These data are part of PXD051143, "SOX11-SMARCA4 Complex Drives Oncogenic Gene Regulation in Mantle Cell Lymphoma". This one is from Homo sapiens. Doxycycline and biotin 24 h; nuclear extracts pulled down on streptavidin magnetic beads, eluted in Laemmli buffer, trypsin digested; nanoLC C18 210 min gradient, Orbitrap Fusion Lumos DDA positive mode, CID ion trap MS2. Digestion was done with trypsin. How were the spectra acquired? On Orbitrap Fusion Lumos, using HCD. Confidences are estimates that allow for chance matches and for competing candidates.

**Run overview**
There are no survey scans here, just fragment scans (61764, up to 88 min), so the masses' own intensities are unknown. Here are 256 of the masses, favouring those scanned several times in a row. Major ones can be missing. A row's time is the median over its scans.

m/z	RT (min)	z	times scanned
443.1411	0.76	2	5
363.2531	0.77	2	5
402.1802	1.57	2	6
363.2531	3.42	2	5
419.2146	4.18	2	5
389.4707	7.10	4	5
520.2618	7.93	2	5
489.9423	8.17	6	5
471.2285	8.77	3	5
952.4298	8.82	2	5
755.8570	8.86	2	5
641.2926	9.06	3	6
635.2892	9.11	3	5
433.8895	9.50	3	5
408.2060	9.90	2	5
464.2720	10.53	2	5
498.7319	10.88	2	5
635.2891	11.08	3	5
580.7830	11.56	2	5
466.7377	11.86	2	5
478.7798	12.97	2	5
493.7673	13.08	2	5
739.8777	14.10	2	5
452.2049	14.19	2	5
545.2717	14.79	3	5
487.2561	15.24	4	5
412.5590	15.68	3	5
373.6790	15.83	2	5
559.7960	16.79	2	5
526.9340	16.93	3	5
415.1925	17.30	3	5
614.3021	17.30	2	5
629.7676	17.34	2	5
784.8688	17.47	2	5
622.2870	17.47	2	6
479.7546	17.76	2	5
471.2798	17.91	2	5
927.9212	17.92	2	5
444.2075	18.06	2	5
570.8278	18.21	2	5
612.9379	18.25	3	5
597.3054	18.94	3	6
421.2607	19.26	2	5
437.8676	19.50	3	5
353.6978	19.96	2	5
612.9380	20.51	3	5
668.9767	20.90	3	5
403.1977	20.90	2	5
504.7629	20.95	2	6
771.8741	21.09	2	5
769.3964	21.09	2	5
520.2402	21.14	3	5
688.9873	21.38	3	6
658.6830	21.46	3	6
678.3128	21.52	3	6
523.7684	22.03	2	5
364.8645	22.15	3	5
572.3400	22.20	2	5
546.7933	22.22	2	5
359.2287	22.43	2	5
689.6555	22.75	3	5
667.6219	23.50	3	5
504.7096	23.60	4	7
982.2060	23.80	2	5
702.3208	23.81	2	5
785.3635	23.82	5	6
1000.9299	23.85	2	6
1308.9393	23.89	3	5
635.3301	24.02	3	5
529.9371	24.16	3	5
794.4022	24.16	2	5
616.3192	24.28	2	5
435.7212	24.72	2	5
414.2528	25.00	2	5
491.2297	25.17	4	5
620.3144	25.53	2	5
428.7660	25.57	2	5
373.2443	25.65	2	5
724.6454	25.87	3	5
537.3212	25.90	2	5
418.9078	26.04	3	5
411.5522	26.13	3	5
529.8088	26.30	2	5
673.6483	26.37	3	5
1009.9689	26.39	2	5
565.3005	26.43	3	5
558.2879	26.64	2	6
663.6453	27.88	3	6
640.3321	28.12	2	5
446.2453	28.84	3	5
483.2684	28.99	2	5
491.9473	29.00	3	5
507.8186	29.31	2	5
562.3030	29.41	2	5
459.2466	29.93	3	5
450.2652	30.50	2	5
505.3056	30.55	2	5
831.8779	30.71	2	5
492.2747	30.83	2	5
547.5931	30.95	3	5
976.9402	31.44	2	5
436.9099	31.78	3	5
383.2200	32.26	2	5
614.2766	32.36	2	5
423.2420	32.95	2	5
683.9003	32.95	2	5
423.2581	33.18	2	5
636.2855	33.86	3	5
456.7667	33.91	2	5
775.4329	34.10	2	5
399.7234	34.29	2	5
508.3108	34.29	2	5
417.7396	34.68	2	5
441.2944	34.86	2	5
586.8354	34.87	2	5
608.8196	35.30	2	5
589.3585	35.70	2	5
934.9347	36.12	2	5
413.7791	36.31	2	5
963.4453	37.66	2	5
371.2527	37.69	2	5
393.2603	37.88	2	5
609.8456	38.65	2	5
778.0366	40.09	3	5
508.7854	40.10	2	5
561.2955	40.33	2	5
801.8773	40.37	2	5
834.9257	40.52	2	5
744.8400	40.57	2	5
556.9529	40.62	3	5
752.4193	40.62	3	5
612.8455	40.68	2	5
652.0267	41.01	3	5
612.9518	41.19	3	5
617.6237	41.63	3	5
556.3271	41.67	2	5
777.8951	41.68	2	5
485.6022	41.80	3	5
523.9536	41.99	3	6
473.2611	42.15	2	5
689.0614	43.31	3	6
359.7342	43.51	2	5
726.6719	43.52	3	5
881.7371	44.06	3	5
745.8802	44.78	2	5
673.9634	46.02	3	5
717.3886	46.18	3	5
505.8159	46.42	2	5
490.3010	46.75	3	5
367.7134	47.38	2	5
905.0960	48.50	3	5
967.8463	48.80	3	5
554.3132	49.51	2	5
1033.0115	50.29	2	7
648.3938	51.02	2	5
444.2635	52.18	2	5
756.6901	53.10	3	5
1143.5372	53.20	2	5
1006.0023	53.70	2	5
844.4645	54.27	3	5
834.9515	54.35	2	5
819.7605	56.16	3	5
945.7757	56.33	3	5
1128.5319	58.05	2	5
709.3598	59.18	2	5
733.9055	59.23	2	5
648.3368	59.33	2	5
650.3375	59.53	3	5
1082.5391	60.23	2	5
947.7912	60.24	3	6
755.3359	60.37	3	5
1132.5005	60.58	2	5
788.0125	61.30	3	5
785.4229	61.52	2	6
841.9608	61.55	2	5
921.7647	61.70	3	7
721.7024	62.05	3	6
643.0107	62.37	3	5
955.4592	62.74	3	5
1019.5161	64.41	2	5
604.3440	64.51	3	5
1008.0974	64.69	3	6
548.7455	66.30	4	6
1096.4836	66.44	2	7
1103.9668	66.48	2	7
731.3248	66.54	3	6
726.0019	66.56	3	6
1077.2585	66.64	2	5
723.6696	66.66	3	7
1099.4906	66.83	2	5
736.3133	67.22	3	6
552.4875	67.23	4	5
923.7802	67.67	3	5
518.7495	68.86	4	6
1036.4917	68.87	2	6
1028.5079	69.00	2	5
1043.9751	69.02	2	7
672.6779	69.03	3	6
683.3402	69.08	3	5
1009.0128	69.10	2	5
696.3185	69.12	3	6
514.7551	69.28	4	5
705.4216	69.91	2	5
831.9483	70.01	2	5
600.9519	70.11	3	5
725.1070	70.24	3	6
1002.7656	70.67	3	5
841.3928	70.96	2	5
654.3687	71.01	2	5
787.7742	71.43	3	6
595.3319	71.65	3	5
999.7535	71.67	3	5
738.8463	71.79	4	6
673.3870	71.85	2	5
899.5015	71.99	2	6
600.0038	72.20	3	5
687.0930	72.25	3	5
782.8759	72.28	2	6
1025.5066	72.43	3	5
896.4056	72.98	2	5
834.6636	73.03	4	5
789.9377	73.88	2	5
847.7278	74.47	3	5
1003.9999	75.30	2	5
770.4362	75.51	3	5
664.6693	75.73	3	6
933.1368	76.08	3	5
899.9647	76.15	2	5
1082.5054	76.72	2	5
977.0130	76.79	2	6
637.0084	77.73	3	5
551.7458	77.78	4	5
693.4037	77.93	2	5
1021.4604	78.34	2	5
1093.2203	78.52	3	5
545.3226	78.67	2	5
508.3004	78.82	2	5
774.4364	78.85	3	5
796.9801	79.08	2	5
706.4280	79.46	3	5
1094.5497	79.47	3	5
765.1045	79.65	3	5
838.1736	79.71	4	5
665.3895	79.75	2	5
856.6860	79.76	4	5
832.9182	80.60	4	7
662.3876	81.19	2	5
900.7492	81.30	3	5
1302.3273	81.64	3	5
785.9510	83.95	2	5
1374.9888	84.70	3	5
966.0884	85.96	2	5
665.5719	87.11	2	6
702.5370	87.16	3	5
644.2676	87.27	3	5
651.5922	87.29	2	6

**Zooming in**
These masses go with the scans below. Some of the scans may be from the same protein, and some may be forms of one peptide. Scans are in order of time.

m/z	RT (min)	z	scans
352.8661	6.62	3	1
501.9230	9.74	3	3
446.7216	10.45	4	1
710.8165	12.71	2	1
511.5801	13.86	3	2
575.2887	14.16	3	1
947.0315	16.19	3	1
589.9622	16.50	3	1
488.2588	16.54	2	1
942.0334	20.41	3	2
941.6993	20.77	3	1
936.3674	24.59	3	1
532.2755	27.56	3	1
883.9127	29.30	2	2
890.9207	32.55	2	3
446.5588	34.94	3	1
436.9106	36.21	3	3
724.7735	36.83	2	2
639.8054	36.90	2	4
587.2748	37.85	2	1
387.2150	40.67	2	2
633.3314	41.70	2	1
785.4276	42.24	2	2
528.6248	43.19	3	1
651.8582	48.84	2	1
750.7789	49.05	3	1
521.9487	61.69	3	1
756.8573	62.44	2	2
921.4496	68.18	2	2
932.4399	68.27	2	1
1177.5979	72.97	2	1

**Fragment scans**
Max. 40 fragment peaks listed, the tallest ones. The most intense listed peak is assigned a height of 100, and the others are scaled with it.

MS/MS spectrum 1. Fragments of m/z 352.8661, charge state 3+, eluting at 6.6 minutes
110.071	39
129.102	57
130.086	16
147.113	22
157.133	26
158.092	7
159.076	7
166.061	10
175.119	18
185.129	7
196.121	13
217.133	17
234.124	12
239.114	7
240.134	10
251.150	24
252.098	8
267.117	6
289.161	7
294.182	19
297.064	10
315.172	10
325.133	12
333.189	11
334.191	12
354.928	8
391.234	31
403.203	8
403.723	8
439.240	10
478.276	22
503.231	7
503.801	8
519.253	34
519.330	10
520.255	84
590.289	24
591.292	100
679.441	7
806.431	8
Plausible peptides:
#1 LHTGEKPFK, very high
From: Zinc finger protein Aiolos (IKZF3, Q9UKT9) (or a close relative)
Ion assignments: 110.071 [imm H], 129.102 [y1-H2O], 130.086 [y1-NH3], 147.113 [y1], 196.121 [y3^2], 251.150 [b2], 294.182 [y2], 315.172 [y8^3], 334.191 [b3-H2O], 391.234 [y3], 403.723 [y7^2], 519.330 [y4], 520.255 [b5-H2O]

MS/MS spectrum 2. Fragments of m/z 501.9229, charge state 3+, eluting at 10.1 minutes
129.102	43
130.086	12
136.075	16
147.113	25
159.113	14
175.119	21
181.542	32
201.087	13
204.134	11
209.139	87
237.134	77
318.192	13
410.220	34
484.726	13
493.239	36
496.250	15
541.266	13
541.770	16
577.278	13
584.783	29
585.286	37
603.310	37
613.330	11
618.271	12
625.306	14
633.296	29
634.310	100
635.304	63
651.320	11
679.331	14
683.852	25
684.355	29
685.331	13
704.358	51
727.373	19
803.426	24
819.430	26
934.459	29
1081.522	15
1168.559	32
Plausible peptides:
#1 HVVSFDSSRPTSGK, very high
From: Zinc finger protein Aiolos (IKZF3, Q9UKT9)
Ion assignments: 129.102 [y1-H2O], 130.086 [y1-NH3], 147.113 [y1], 204.134 [y2], 209.139 [a2], 237.134 [b2], 318.192 [b3-H2O], 410.220 [y8^2], 496.250 [prec-NH3^3], 541.266 [y10^2], 541.770 [y10^2 13C], 584.783 [y11^2], 585.286 [y11^2 13C], 679.331 [b13^2], 683.852 [y13^2], 684.355 [y13^2 13C], 685.331 [b6], 819.430 [y8], 934.459 [y9], 1081.522 [y10], 1168.559 [y11]

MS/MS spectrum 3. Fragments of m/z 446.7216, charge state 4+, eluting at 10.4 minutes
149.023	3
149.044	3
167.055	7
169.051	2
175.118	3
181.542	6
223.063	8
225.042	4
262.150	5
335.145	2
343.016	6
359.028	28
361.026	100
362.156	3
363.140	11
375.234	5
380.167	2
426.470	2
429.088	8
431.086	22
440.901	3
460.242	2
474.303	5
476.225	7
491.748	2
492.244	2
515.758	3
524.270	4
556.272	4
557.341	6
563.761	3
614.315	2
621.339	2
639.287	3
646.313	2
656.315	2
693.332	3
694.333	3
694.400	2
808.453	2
Plausible peptides:
#1 QNHIYQQNHM(+15.99)VLSR, very high
From: Zinc finger protein Aiolos (IKZF3, Q9UKT9)
Ion assignments: 175.118 [y1], 262.150 [y2], 362.156 [b3-H2O], 363.140 [b3-NH3], 375.234 [y3], 380.167 [b3], 474.303 [y4], 476.225 [b4-NH3], 491.748 [y8-H2O^2], 492.244 [y8-NH3^2], 556.272 [y9-NH3^2], 557.341 [y5-CH4SO], 614.315 [y10-CH4SO^2], 621.339 [y5], 639.287 [b5-NH3], 646.313 [y10^2], 656.315 [b5], 694.400 [y6-CH4SO]

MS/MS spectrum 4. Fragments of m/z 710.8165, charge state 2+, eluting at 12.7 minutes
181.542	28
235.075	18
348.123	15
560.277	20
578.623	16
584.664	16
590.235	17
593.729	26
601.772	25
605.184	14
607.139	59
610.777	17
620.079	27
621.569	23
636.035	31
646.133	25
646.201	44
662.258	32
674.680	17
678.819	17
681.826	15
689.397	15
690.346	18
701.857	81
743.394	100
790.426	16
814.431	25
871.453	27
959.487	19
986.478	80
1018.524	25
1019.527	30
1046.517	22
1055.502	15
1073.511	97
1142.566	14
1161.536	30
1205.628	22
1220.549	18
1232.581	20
Plausible peptides:
#1 AEM(+15.99)SN(+0.98)GAPQELEK, very high
From: Zinc finger protein Aiolos (IKZF3, Q9UKT9)
Ion assignments: 348.123 [b3], 601.772 [y11-H2O^2], 610.777 [y11^2], 678.819 [prec-CH4SO^2], 743.394 [y6], 814.431 [y7], 871.453 [y8], 986.478 [y9], 1055.502 [y10-H2O], 1073.511 [y10], 1220.549 [y11]

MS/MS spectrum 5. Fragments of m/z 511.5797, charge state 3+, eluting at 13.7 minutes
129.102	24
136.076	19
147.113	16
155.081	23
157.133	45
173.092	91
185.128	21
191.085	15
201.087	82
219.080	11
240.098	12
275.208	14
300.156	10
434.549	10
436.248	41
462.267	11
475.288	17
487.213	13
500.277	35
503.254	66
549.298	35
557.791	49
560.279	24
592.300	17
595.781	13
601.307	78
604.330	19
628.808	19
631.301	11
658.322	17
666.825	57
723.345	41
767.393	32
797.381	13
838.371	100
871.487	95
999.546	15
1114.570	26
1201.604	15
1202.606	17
Plausible peptides:
#1 AEMSN(+0.98)GAPQELEKK, very high
From: Zinc finger protein Aiolos (IKZF3, Q9UKT9)
Ion assignments: 129.102 [y1-H2O], 147.113 [y1], 173.092 [a2], 191.085 [int MS-CO], 201.087 [b2], 219.080 [int MS], 275.208 [y2], 436.248 [y7^2], 500.277 [y9^2], 557.791 [y10^2], 592.300 [y11-H2O^2], 601.307 [y11^2], 666.825 [y12^2], 871.487 [y7], 999.546 [y9], 1114.570 [y10], 1201.604 [y11], 1202.606 [y11 13C]

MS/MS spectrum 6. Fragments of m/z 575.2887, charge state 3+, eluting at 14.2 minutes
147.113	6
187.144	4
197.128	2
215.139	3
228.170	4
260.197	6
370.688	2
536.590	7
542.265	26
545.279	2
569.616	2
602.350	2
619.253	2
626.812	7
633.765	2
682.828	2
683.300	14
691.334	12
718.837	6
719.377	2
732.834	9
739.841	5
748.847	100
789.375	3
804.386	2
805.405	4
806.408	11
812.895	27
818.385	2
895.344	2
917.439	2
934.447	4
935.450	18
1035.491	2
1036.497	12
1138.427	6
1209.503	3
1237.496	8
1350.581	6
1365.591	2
Plausible peptides:
#1 VKDEYSERDENVLK, very high
From: Zinc finger protein Aiolos (IKZF3, Q9UKT9)
Ion assignments: 147.113 [y1], 228.170 [b2], 260.197 [y2], 542.265 [y13^3], 545.279 [y9^2], 569.616 [prec-NH3^3], 602.350 [y5], 626.812 [y10^2], 683.300 [b11^2], 691.334 [y11^2], 732.834 [b12^2], 739.841 [y12-H2O^2], 748.847 [y12^2], 789.375 [b13^2], 804.386 [y13-NH3^2], 812.895 [y13^2], 1365.591 [b11]

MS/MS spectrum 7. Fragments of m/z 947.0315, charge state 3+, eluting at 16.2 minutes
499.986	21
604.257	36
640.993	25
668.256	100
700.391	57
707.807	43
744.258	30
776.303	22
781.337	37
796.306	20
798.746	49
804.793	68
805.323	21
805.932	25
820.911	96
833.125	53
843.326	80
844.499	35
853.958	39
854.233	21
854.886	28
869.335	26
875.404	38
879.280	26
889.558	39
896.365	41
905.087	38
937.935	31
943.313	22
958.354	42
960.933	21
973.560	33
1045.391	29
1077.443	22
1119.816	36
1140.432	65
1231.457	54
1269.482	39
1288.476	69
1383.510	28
Plausible peptides:
#1 SHEM(+15.99)ENVDSGEGPANEDEDIGDDSM(+15.99)K, very high
From: Zinc finger protein Aiolos (IKZF3, Q9UKT9)
Ion assignments: 604.257 [y6-CH4SO], 668.256 [y6], 744.258 [b6], 776.303 [y14^2], 781.337 [y7], 796.306 [y15-NH3^2], 843.326 [b7], 869.335 [y16^2], 896.365 [y8], 958.354 [b8], 1045.391 [b9], 1140.432 [y10], 1231.457 [b11], 1269.482 [y11], 1288.476 [b12], 1383.510 [y12]

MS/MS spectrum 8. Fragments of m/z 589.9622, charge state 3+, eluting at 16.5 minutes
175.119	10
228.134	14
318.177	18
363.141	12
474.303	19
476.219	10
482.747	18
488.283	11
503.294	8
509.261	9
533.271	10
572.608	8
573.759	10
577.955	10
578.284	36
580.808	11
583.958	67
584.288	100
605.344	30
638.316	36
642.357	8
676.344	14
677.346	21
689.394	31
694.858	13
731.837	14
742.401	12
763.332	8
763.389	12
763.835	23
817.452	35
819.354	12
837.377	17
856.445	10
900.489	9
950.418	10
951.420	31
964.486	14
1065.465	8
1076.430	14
Compared with scan 3, the neutral mass is about 15.99 Da lighter. Shared peaks include scan 3's y1 and y4. Shifted by that mass, divided by the ion's charge: scan 3's y5 to 605.344, y10^2 to 638.316.
Plausible peptides:
#1 QNHIYQQNHMVLSR, very high
From: Zinc finger protein Aiolos (IKZF3, Q9UKT9)
Ion assignments: 175.119 [y1], 363.141 [b3-NH3], 474.303 [y4], 509.261 [y12^3], 533.271 [int IYQQ], 573.759 [b9-NH3^2], 583.958 [prec-H2O^3], 584.288 [prec-NH3^3], 605.344 [y5], 638.316 [y10^2], 694.858 [y11^2], 742.401 [y6], 763.389 [y12^2], 856.445 [y7]
Likely interfering peptide: LNNC(+57.02)GMGIGGGK/2 at m/z 589.28, with 228.134 [b2], 318.177 [y4], 488.283 [y6], 676.344 [y8], 950.418 [y10]

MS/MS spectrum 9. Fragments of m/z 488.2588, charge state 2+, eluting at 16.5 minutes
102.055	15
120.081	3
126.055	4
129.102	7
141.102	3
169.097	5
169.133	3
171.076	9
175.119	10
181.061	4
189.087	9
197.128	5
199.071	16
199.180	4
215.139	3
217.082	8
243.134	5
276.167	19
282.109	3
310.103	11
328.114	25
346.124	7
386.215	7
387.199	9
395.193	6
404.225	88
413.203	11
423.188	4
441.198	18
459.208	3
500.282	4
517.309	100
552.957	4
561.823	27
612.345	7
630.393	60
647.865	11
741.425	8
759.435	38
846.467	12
Plausible peptides:
#1 ESELIQTR, very high
From: Zinc finger protein Aiolos (IKZF3, Q9UKT9) (or a close relative)
Ion assignments: 102.055 [a1], 175.119 [y1], 189.087 [a2], 199.071 [b2-H2O], 215.139 [int EL-CO], 217.082 [b2], 243.134 [int EL], 276.167 [y2], 328.114 [b3-H2O], 346.124 [b3], 386.215 [y3-H2O], 387.199 [y3-NH3], 404.225 [y3], 441.198 [b4-H2O], 459.208 [b4], 500.282 [y4-NH3], 517.309 [y4], 630.393 [y5], 741.425 [y6-H2O], 759.435 [y6], 846.467 [y7]

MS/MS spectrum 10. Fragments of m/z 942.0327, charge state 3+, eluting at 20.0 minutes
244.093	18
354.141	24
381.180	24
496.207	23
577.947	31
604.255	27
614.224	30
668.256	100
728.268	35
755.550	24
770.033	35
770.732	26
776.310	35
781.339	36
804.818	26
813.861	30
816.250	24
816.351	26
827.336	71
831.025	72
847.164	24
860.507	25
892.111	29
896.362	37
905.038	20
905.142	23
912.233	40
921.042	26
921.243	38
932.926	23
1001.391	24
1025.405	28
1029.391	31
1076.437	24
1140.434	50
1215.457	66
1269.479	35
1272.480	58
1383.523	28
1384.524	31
Plausible peptides:
#1 SHEMENVDSGEGPANEDEDIGDDSM(+15.99)K picked at isotope +1, very high
From: Zinc finger protein Aiolos (IKZF3, Q9UKT9)
Ion assignments: 244.093 [int EN], 354.141 [b3], 381.180 [y3], 496.207 [y4], 604.255 [y6-CH4SO], 614.224 [b5], 668.256 [y6], 728.268 [b6], 776.310 [y14^2], 781.339 [y7], 804.818 [y15^2], 827.336 [b7], 896.362 [y8], 1025.405 [y9], 1029.391 [b9], 1076.437 [y10-CH4SO], 1140.434 [y10], 1215.457 [b11], 1269.479 [y11], 1272.480 [b12], 1383.523 [y12], 1384.524 [y12 13C]

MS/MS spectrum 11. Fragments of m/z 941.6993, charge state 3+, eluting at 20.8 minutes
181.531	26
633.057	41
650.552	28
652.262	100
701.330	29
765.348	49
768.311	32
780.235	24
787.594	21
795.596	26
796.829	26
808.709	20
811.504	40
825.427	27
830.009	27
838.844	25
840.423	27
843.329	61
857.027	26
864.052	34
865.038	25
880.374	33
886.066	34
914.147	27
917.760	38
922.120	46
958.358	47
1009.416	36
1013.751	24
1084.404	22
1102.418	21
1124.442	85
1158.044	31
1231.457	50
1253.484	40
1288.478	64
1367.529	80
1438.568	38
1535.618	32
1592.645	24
Compared with scan 7, the neutral mass is about 16.00 Da lighter. Shared peaks include that scan's b7, b8, b11 and b12. Moved by the same mass: scan 7's y6 to 652.262, y7 to 765.348, y8 to 880.374, y10 to 1124.442, y11 to 1253.484.
Plausible peptides:
#1 SHEM(+15.99)ENVDSGEGPANEDEDIGDDSMK, very high
From: Zinc finger protein Aiolos (IKZF3, Q9UKT9)
Ion assignments: 652.262 [y6], 765.348 [y7], 768.311 [y14^2], 796.829 [y15^2], 843.329 [b7], 880.374 [y8], 958.358 [b8], 1009.416 [y9], 1084.404 [b10-H2O], 1102.418 [b10], 1124.442 [y10], 1231.457 [b11], 1253.484 [y11], 1288.478 [b12], 1367.529 [y12], 1438.568 [y13], 1535.618 [y14], 1592.645 [y15]

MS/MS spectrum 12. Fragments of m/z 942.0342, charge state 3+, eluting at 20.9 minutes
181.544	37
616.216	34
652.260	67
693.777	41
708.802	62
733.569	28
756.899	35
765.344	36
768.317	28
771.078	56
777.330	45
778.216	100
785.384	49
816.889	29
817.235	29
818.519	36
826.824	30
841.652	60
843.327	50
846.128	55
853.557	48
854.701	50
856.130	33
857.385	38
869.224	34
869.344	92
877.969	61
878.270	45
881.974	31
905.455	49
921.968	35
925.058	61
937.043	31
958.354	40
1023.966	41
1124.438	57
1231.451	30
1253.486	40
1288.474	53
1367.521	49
Plausible peptides:
#1 SHEM(+15.99)ENVDSGEGPANEDEDIGDDSMK picked at isotope +1, high
From: Zinc finger protein Aiolos (IKZF3, Q9UKT9)
Ion assignments: 652.260 [y6], 765.344 [y7], 768.317 [y14^2], 843.327 [b7], 958.354 [b8], 1124.438 [y10], 1231.451 [b11], 1253.486 [y11], 1288.474 [b12], 1367.521 [y12]

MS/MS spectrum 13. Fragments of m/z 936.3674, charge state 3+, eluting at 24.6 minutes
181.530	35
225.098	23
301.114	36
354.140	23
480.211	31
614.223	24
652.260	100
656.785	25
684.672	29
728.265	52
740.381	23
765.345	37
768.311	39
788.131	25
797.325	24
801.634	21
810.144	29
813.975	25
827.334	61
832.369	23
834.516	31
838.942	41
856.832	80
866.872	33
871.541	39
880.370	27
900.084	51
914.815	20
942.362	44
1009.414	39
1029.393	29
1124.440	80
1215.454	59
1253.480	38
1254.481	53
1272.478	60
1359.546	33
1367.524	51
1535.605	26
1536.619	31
Relative to scan 11, this peptide measures about 16.00 Da lighter. Recurring here: scan 11's y7, y8, y9, y10, y11, y12, y14 and y14^2. Shifted by that mass: that scan's b7 to 827.334, b8 to 942.362, b11 to 1215.454, b12 to 1272.478.
Plausible peptides:
#1 SHEMENVDSGEGPANEDEDIGDDSMK, very high
From: Zinc finger protein Aiolos (IKZF3, Q9UKT9)
Ion assignments: 225.098 [b2], 354.140 [b3], 480.211 [y4], 614.223 [b5], 652.260 [y6], 728.265 [b6], 765.345 [y7], 768.311 [y14^2], 827.334 [b7], 880.370 [y8], 942.362 [b8], 1009.414 [y9], 1029.393 [b9], 1124.440 [y10], 1215.454 [b11], 1253.480 [y11], 1254.481 [y11 13C], 1272.478 [b12], 1367.524 [y12], 1535.605 [y14], 1536.619 [y14 13C]

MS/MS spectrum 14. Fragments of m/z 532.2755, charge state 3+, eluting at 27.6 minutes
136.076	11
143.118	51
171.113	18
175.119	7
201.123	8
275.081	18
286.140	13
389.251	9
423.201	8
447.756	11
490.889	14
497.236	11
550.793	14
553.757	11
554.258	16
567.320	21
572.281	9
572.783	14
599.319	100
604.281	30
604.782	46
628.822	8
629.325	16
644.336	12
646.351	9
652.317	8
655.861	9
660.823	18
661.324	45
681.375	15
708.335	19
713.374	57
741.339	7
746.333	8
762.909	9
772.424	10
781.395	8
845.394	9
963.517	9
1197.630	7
Plausible peptides:
#1 SRKESYSIYVYK(+72.02), low
From: Histone H2B type 1-B (H2BC3, P33778) (or a close relative), if the peptide is right
Ion assignments: 136.076 [imm Y], 201.123 [y1-H2O], 286.140 [b5-NH3^2], 644.336 [y4]

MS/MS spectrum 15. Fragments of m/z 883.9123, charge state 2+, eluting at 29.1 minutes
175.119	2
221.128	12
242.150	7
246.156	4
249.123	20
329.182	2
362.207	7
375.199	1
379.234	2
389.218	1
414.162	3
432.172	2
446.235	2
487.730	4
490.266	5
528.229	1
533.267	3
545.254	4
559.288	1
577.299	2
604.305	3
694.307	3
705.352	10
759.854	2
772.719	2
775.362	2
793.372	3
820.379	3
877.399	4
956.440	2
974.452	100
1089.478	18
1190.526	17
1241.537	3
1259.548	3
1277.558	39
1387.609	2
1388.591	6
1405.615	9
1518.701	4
Plausible peptides:
#1 TFLQSTDPGDTASAEAR, very high
From: Zinc finger protein Aiolos (IKZF3, Q9UKT9)
Ion assignments: 175.119 [y1], 221.128 [a2], 242.150 [int LQ], 246.156 [y2], 249.123 [b2], 329.182 [int LQS], 362.207 [b3], 375.199 [y3], 389.218 [int FLQ], 432.172 [int QSTD], 446.235 [y4], 487.730 [y10^2], 490.266 [b4], 533.267 [y5], 559.288 [b5-H2O], 577.299 [b5], 604.305 [y6], 694.307 [y14-H2O^2], 705.352 [y7], 759.854 [y15^2], 775.362 [b7-H2O], 793.372 [b7], 820.379 [y8], 877.399 [y9], 956.440 [y10-H2O], 974.452 [y10], 1089.478 [y11], 1190.526 [y12], 1259.548 [y13-H2O], 1277.558 [y13], 1387.609 [y14-H2O], 1388.591 [y14-NH3], 1405.615 [y14], 1518.701 [y15]

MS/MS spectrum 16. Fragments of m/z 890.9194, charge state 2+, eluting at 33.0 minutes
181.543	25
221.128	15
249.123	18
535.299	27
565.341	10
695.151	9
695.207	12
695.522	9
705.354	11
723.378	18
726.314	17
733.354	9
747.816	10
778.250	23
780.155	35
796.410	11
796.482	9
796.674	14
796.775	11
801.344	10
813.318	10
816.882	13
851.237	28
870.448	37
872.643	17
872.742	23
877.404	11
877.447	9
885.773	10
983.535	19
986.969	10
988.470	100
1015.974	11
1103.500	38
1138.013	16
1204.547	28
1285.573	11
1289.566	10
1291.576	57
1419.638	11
Plausible peptides: unidentified

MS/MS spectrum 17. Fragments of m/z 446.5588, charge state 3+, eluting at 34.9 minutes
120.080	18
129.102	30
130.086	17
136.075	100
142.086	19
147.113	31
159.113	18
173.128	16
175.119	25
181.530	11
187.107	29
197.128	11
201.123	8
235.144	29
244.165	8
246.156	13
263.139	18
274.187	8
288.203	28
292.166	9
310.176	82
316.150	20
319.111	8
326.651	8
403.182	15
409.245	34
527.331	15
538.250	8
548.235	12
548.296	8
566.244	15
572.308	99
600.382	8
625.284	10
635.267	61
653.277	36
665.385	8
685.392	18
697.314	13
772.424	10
Plausible peptides:
#1 K(+58.01)ESYSIYVYK, moderate
From: Histone H2B type 1-B (H2BC3, P33778) (or a close relative), if the peptide is right
Ion assignments: 129.102 [y1-H2O], 130.086 [y1-NH3], 136.075 [imm Y], 147.113 [y1], 159.113 [a1], 173.128 [int SI-CO], 201.123 [int SI], 235.144 [int YV-CO], 263.139 [int YV], 292.166 [y2-H2O], 310.176 [y2], 316.150 [b2], 403.182 [b3], 409.245 [y3], 538.250 [a4], 548.235 [b4-H2O], 566.244 [b4], 572.308 [y4], 625.284 [a5], 635.267 [b5-H2O], 653.277 [b5], 685.392 [y5], 772.424 [y6]

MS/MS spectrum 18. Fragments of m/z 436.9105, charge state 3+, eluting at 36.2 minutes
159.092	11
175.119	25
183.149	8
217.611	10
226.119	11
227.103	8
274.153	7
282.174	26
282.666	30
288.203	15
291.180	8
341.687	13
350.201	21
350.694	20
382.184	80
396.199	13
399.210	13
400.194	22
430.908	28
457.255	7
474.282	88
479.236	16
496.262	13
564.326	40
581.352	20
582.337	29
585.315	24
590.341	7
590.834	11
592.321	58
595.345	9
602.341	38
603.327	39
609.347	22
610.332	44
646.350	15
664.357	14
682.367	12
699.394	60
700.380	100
Plausible peptides:
#1 GRGQPLPWELR, moderate
#2 GRGQPLPEWLR, very low
The order of two neighbouring residues is in doubt.
From: Laminin subunit beta-2 (LAMB2, P55268), if the peptide is right
Ion assignments (first sequence): 159.092 [imm W], 175.119 [y1], 226.119 [int QP], 288.203 [y2], 341.687 [y5-H2O^2], 350.694 [y5^2], 382.184 [b4-NH3], 399.210 [b4], 430.908 [prec-H2O^3], 479.236 [b5-NH3], 496.262 [b5], 581.352 [a6], 585.315 [y4-H2O], 592.321 [b6-NH3], 603.327 [y4], 609.347 [b6], 682.367 [y5-H2O], 700.380 [y5]

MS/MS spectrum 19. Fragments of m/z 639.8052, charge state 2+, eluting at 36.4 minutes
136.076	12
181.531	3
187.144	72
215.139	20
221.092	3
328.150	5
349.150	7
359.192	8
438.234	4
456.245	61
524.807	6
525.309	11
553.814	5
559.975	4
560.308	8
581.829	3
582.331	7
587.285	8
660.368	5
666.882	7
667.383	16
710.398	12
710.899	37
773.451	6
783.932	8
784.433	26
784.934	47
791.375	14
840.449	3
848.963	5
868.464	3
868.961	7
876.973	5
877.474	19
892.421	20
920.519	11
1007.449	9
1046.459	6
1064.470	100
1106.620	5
Plausible peptides:
#1 TLGDTGFMPPDK, very high
From: Serine/threonine-protein phosphatase PGAM5, mitochondrial (PGAM5, Q96HS1)
Ion assignments: 187.144 [a2], 215.139 [b2], 359.192 [y3], 438.234 [y4-H2O], 456.245 [y4], 587.285 [y5], 791.375 [y7], 892.421 [y8], 1007.449 [y9], 1046.459 [y10-H2O], 1064.470 [y10]
Likely interfering peptide: TASVFLLEKDR/2 at m/z 639.86, with 660.368 [y5], 773.451 [y6], 920.519 [y7], 1106.620 [y9]

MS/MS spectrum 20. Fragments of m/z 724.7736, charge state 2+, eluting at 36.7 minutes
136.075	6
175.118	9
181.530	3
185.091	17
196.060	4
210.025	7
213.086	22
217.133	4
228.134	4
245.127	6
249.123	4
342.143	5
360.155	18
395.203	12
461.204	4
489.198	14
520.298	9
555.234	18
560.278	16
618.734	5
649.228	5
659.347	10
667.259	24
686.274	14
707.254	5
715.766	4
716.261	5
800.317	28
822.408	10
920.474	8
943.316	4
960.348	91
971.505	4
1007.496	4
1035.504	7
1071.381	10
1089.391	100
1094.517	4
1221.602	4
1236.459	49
Plausible peptides:
#1 DPFEC(+57.02)NMC(+57.02)GYR, very high
From: Zinc finger protein Aiolos (IKZF3, Q9UKT9)
Ion assignments: 136.075 [imm Y], 175.118 [y1], 185.091 [a2], 213.086 [b2], 217.133 [int PF-CO], 245.127 [int PF], 342.143 [b3-H2O], 360.155 [b3], 395.203 [y3], 461.204 [a4], 489.198 [b4], 555.234 [y4], 618.734 [y9^2], 649.228 [b5], 667.259 [y10^2], 686.274 [y5], 715.766 [prec-H2O^2], 716.261 [prec-NH3^2], 800.317 [y6], 943.316 [y7-NH3], 960.348 [y7], 1071.381 [y8-H2O], 1089.391 [y8], 1236.459 [y9]

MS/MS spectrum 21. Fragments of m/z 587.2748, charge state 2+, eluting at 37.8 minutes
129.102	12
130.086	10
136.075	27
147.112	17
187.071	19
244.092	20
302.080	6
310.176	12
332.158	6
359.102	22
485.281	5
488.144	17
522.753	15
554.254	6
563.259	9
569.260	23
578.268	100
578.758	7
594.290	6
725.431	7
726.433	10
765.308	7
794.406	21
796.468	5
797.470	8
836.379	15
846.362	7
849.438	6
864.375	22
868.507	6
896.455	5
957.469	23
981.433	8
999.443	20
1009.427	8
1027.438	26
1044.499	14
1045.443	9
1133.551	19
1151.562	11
Plausible peptides: unidentified

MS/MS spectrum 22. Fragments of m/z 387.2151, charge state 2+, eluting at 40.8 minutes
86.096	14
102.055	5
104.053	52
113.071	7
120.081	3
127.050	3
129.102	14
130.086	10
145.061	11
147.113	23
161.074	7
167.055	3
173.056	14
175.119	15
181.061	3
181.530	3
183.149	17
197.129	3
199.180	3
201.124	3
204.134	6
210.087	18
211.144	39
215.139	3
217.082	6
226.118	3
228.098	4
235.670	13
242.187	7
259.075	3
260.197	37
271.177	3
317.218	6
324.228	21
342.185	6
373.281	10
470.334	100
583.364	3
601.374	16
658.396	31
Plausible peptides:
#1 N(+0.98)GMPLLK, very high
From: Zinc finger protein Aiolos (IKZF3, Q9UKT9) (or a close relative)
Ion assignments: 86.096 [imm L/I], 104.053 [imm M], 129.102 [y1-H2O], 130.086 [y1-NH3], 145.061 [a2], 147.113 [y1], 173.056 [b2], 183.149 [int PL-CO], 211.144 [int PL], 235.670 [y4^2], 242.187 [y2-H2O], 260.197 [y2], 324.228 [int PLL], 342.185 [int MPL], 373.281 [y3], 470.334 [y4], 601.374 [y5], 658.396 [y6]

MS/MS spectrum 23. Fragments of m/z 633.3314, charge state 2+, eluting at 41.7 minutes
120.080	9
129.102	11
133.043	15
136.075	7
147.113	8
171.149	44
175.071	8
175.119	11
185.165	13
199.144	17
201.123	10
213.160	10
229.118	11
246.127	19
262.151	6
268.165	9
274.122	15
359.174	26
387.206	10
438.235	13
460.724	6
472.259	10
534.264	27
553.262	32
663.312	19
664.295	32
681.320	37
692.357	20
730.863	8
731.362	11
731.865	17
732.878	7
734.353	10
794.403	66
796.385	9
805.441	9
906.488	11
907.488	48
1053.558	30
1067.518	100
Plausible peptides:
#1 VVC(+57.02)LIQN(+0.98)GSFK, very high
From: Signal recognition particle subunit SRP72 (SRP72, O76094)
Ion assignments: 120.080 [imm F], 129.102 [y1-H2O], 133.043 [imm C(cam)], 147.113 [y1], 171.149 [a2], 199.144 [b2], 246.127 [int C(+57.02)L-CO], 274.122 [int C(+57.02)L], 359.174 [b3], 387.206 [int C(+57.02)LI], 438.235 [y4], 472.259 [b4], 534.264 [y9^2], 553.262 [y5], 663.312 [y6-H2O], 664.295 [y6-NH3], 681.320 [y6], 794.403 [y7], 907.488 [y8], 1067.518 [y9]

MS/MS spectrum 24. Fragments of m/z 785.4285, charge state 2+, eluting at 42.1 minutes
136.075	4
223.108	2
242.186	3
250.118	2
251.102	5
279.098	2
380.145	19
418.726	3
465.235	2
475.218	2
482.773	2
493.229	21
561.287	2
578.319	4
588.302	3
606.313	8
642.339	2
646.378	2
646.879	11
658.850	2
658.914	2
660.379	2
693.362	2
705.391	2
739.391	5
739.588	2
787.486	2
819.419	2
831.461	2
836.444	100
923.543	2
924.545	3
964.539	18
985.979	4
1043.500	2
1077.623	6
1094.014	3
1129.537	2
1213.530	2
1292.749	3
Plausible peptides:
#1 SYELLKPPPIC(+57.02)PR, very high
From: Zinc finger protein Aiolos (IKZF3, Q9UKT9)
Ion assignments: 136.075 [imm Y], 223.108 [a2], 242.186 [int LK], 251.102 [b2], 380.145 [b3], 418.726 [y7^2], 465.235 [a4], 475.218 [b4-H2O], 482.773 [y8^2], 493.229 [b4], 578.319 [a5], 588.302 [b5-H2O], 606.313 [b5], 642.339 [y5], 660.379 [y11^2], 739.391 [y6], 819.419 [y7-NH3], 831.461 [b7], 836.444 [y7], 964.539 [y8], 1077.623 [y9]

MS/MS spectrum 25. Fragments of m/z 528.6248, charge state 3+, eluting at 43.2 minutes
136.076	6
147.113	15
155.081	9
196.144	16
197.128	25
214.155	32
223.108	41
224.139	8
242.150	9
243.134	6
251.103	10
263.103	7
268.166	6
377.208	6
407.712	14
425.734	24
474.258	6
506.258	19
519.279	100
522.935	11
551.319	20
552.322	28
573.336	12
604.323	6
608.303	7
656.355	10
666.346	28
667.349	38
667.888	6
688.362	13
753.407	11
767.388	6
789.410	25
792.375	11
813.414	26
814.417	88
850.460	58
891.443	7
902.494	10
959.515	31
Plausible peptides:
#1 SYELLKPPPIC(+71.04)PR, very low
From: Zinc finger protein Aiolos (IKZF3, Q9UKT9), if the peptide is right
Ion assignments: 136.076 [imm Y], 223.108 [a2], 251.103 [b2], 377.208 [y6^2], 425.734 [y7^2], 519.279 [int YELL], 656.355 [y5], 753.407 [y6], 850.460 [y7]

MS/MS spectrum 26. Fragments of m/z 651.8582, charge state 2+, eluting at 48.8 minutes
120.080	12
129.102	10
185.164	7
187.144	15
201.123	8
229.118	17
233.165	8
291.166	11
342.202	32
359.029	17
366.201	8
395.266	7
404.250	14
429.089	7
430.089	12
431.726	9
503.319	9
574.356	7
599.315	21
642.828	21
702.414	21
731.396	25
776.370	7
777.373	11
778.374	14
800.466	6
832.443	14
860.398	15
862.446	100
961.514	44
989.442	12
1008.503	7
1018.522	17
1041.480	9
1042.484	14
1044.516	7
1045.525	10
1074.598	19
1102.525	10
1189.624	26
Plausible peptides:
#1 IDLVC(+57.02)QAVLSGK, very high
From: Chromodomain-helicase-DNA-binding protein 8 (CHD8, Q9HCK8)
Ion assignments: 129.102 [y1-H2O], 201.123 [a2], 229.118 [b2], 291.166 [y3], 342.202 [b3], 404.250 [y4], 431.726 [y8^2], 503.319 [y5], 574.356 [y6], 702.414 [y7], 862.446 [y8], 961.514 [y9], 1074.598 [y10], 1189.624 [y11]

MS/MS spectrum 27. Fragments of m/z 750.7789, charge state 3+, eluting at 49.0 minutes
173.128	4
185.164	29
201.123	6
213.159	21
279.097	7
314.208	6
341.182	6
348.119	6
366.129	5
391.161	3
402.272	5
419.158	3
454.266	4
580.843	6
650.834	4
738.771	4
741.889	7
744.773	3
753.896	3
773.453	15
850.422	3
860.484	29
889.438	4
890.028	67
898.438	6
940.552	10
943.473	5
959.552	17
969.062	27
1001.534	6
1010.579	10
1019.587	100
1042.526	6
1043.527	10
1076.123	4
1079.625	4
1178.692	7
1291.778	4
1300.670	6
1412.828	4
Plausible peptides:
#1 VLTGTPLRPGVSIVSGNTVLAAK, very high
From: Chromodomain-helicase-DNA-binding protein 8 (CHD8, Q9HCK8)
Ion assignments: 185.164 [a2], 201.123 [y2-NH3], 213.159 [b2], 314.208 [b3], 341.182 [int PGVS], 402.272 [y4], 454.266 [b5-H2O], 580.843 [b12-H2O^2], 744.773 [prec-H2O^3], 773.453 [y8], 860.484 [y9], 890.028 [y18^2], 940.552 [y19^2], 959.552 [y10], 969.062 [y20^2], 1010.579 [y21-H2O^2], 1019.587 [y21^2], 1076.123 [y22^2], 1178.692 [b12], 1291.778 [b13]

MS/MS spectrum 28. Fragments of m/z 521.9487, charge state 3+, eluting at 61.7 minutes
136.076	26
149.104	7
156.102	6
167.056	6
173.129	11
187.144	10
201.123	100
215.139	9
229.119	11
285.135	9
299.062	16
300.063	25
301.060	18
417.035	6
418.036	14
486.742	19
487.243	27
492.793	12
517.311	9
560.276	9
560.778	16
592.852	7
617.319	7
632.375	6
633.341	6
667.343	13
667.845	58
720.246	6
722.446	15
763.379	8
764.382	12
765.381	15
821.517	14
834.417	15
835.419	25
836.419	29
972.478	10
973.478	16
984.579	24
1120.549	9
Plausible peptides:
#1 ESYSIYVYKVLK(+72.02), low
From: Histone H2B type 1-B (H2BC3, P33778) (or a close relative), if the peptide is right
Ion assignments: 136.076 [imm Y], 201.123 [y1-H2O], 492.793 [y7^2], 592.852 [y9^2], 722.446 [y5], 821.517 [y6], 984.579 [y7]

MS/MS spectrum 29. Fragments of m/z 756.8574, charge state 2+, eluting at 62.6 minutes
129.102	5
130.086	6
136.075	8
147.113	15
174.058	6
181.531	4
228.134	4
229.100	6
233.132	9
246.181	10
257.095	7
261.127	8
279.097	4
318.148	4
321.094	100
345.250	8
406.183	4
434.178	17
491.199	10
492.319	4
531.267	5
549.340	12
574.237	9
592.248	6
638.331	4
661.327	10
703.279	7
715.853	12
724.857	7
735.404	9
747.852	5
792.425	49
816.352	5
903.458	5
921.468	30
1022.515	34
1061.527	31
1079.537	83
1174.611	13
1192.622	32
Plausible peptides:
#1 (+42.01)-MM(+15.99)LGTEGGEGFVVK, high
#2 (+42.01)-M(+15.99)MLGTEGGEGFVVK, very low
Localization is not certain.
From: Heterogeneous nuclear ribonucleoprotein H (HNRNPH1, P31943)
Ion assignments (first sequence): 129.102 [y1-H2O], 130.086 [y1-NH3], 147.113 [y1], 174.058 [b1], 233.132 [int M(+15.99)L-CO], 246.181 [y2], 257.095 [b2-CH4SO], 261.127 [int M(+15.99)L], 318.148 [int M(+15.99)LG], 321.094 [b2], 345.250 [y3], 406.183 [a3], 434.178 [b3], 491.199 [b4], 492.319 [y4], 531.267 [y11-H2O^2], 549.340 [y5], 574.237 [b5-H2O], 592.248 [b5], 661.327 [y13-H2O^2], 703.279 [b6-H2O], 724.857 [prec-CH4SO^2], 735.404 [y7], 747.852 [prec-H2O^2], 792.425 [y8], 903.458 [y9-H2O], 921.468 [y9], 1022.515 [y10], 1061.527 [y11-H2O], 1079.537 [y11], 1174.611 [y12-H2O], 1192.622 [y12]

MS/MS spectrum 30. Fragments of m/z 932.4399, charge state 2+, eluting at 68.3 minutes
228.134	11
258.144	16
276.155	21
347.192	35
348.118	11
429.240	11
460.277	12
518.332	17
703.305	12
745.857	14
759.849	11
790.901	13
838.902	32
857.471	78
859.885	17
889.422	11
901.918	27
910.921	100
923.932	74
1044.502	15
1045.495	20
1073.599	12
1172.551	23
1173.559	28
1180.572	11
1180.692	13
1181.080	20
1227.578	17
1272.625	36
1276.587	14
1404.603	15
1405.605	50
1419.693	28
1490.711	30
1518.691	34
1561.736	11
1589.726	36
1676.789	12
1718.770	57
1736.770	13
Plausible peptides:
#1 STGEAFVQFASQEIAEK, carrying a sodium ion in place of a proton (+21.982 Da) at an undetermined site, low
From: Heterogeneous nuclear ribonucleoprotein H (HNRNPH1, P31943) (or a close relative), if the peptide is right
Ion assignments: 258.144 [y2-H2O], 276.155 [y2], 347.192 [y3], 460.277 [y4], 923.932 [prec-NH3^2], 1044.502 [y9], 1172.551 [y10], 1173.559 [y10 13C], 1404.603 [b13]

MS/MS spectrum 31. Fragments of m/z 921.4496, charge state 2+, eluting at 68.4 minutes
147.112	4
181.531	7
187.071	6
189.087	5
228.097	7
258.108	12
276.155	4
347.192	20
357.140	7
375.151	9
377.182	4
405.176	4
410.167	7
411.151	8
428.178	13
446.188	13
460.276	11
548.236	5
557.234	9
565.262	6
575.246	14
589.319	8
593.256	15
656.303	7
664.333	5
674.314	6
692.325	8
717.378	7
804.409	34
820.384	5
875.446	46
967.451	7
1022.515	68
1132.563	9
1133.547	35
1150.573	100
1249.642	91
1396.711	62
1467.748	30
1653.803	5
Plausible peptides:
#1 STGEAFVQFASQEIAEK, very high
From: Heterogeneous nuclear ribonucleoprotein H (HNRNPH1, P31943) (or a close relative)
Ion assignments: 147.112 [y1], 187.071 [int GE], 189.087 [b2], 228.097 [b3-H2O], 258.108 [int QE], 276.155 [y2], 347.192 [y3], 357.140 [b4-H2O], 375.151 [b4], 405.176 [int GEAF], 428.178 [b5-H2O], 446.188 [b5], 460.276 [y4], 565.262 [a6], 575.246 [b6-H2O], 589.319 [y5], 593.256 [b6], 664.333 [a7], 674.314 [b7-H2O], 692.325 [b7], 717.378 [y6], 804.409 [y7], 820.384 [b8], 875.446 [y8], 967.451 [b9], 1022.515 [y9], 1132.563 [y10-H2O], 1133.547 [y10-NH3], 1150.573 [y10], 1249.642 [y11], 1396.711 [y12], 1467.748 [y13], 1653.803 [y15]

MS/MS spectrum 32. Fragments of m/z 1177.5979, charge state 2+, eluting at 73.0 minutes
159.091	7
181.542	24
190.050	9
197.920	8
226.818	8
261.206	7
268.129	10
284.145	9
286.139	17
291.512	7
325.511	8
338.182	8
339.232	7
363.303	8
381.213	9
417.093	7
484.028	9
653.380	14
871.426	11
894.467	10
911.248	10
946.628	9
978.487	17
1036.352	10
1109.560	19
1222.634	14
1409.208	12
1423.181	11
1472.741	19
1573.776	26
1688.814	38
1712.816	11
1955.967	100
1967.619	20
Plausible peptides:
#1 TPSLPAVDTSYINTSLIQDYR, high
From: E3 SUMO-protein ligase PIAS1 (PIAS1, O75925)
Ion assignments: 268.129 [b3-H2O], 286.139 [b3], 338.182 [y2], 381.213 [b4-H2O], 894.467 [y7], 978.487 [y17^2], 1109.560 [y9], 1222.634 [y10], 1472.741 [y12], 1573.776 [y13], 1688.814 [y14], 1955.967 [y17]

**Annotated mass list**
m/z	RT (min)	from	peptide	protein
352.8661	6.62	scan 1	LHTGEKPFK	IKZF3 (or a close relative)
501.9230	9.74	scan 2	HVVSFDSSRPTSGK	IKZF3
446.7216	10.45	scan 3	QNHIYQQNHM(+15.99)VLSR	IKZF3
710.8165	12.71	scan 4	AEM(+15.99)SN(+0.98)GAPQELEK	IKZF3
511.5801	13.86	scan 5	AEMSN(+0.98)GAPQELEKK	IKZF3
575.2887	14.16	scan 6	VKDEYSERDENVLK	IKZF3
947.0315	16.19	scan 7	SHEM(+15.99)ENVDSGEGPANEDEDIGDDSM(+15.99)K	IKZF3
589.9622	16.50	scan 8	QNHIYQQNHMVLSR	IKZF3
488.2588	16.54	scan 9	ESELIQTR	IKZF3 (or a close relative)
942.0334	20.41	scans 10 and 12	SHEMENVDSGEGPANEDEDIGDDSM(+15.99)K picked at isotope +1	IKZF3
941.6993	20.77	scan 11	SHEM(+15.99)ENVDSGEGPANEDEDIGDDSMK	IKZF3
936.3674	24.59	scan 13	SHEMENVDSGEGPANEDEDIGDDSMK	IKZF3
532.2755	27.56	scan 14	SRKESYSIYVYK(+72.02) (only a guess)	H2BC3 (or a close relative), if the peptide is right
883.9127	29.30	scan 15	TFLQSTDPGDTASAEAR	IKZF3
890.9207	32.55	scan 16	no label	-
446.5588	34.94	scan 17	K(+58.01)ESYSIYVYK (uncertain)	H2BC3 (or a close relative), if the peptide is right
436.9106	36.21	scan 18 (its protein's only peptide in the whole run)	GRGQPLPWELR (uncertain)	LAMB2, if the peptide is right (rests on one peptide)
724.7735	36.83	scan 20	DPFEC(+57.02)NMC(+57.02)GYR	IKZF3
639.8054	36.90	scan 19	TLGDTGFMPPDK	PGAM5
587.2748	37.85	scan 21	no label	-
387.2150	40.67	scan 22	N(+0.98)GMPLLK	IKZF3 (or a close relative)
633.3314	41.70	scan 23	VVC(+57.02)LIQN(+0.98)GSFK	SRP72
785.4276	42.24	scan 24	SYELLKPPPIC(+57.02)PR	IKZF3
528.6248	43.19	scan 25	SYELLKPPPIC(+71.04)PR (only a guess)	IKZF3, if the peptide is right
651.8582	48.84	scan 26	IDLVC(+57.02)QAVLSGK	CHD8
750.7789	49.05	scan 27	VLTGTPLRPGVSIVSGNTVLAAK	CHD8
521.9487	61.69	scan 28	ESYSIYVYKVLK(+72.02) (only a guess)	H2BC3 (or a close relative), if the peptide is right
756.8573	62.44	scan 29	(+42.01)-MM(+15.99)LGTEGGEGFVVK (site uncertain)	HNRNPH1
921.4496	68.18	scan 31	STGEAFVQFASQEIAEK	HNRNPH1 (or a close relative)
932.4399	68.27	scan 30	STGEAFVQFASQEIAEK plus a sodium ion in place of a proton (+21.982 Da), site not determined (only a guess)	HNRNPH1 (or a close relative), if the peptide is right
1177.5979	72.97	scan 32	TPSLPAVDTSYINTSLIQDYR	PIAS1

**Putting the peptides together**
- Scans 1, 2, 3, 4, 5, 6, 7, 8, 9, 10, 11, 12, 13, 15, 20, 22 and 24: 12 peptides of Zinc finger protein Aiolos (IKZF3, Q9UKT9). These scans cover residues 34-73, 104-117, 167-175, 226-242, 295-302, 349-362, 397-410, 413-419, 424-436 and 478-488 of its 509 residues. 3 of the peptides could also come from a close relative. Scan 25 may belong here too.
- Scans 26 and 27: 2 peptides of Chromodomain-helicase-DNA-binding protein 8 (CHD8, Q9HCK8). These scans cover residues 205-227 and 2164-2175 of its 2581 residues.
- Scans 29 and 31: 2 peptides of Heterogeneous nuclear ribonucleoprotein H (HNRNPH1, P31943). These scans cover residues 1-14 and 151-167 of its 449 residues. 1 of the peptides could also come from a close relative. Scan 30 may belong here too.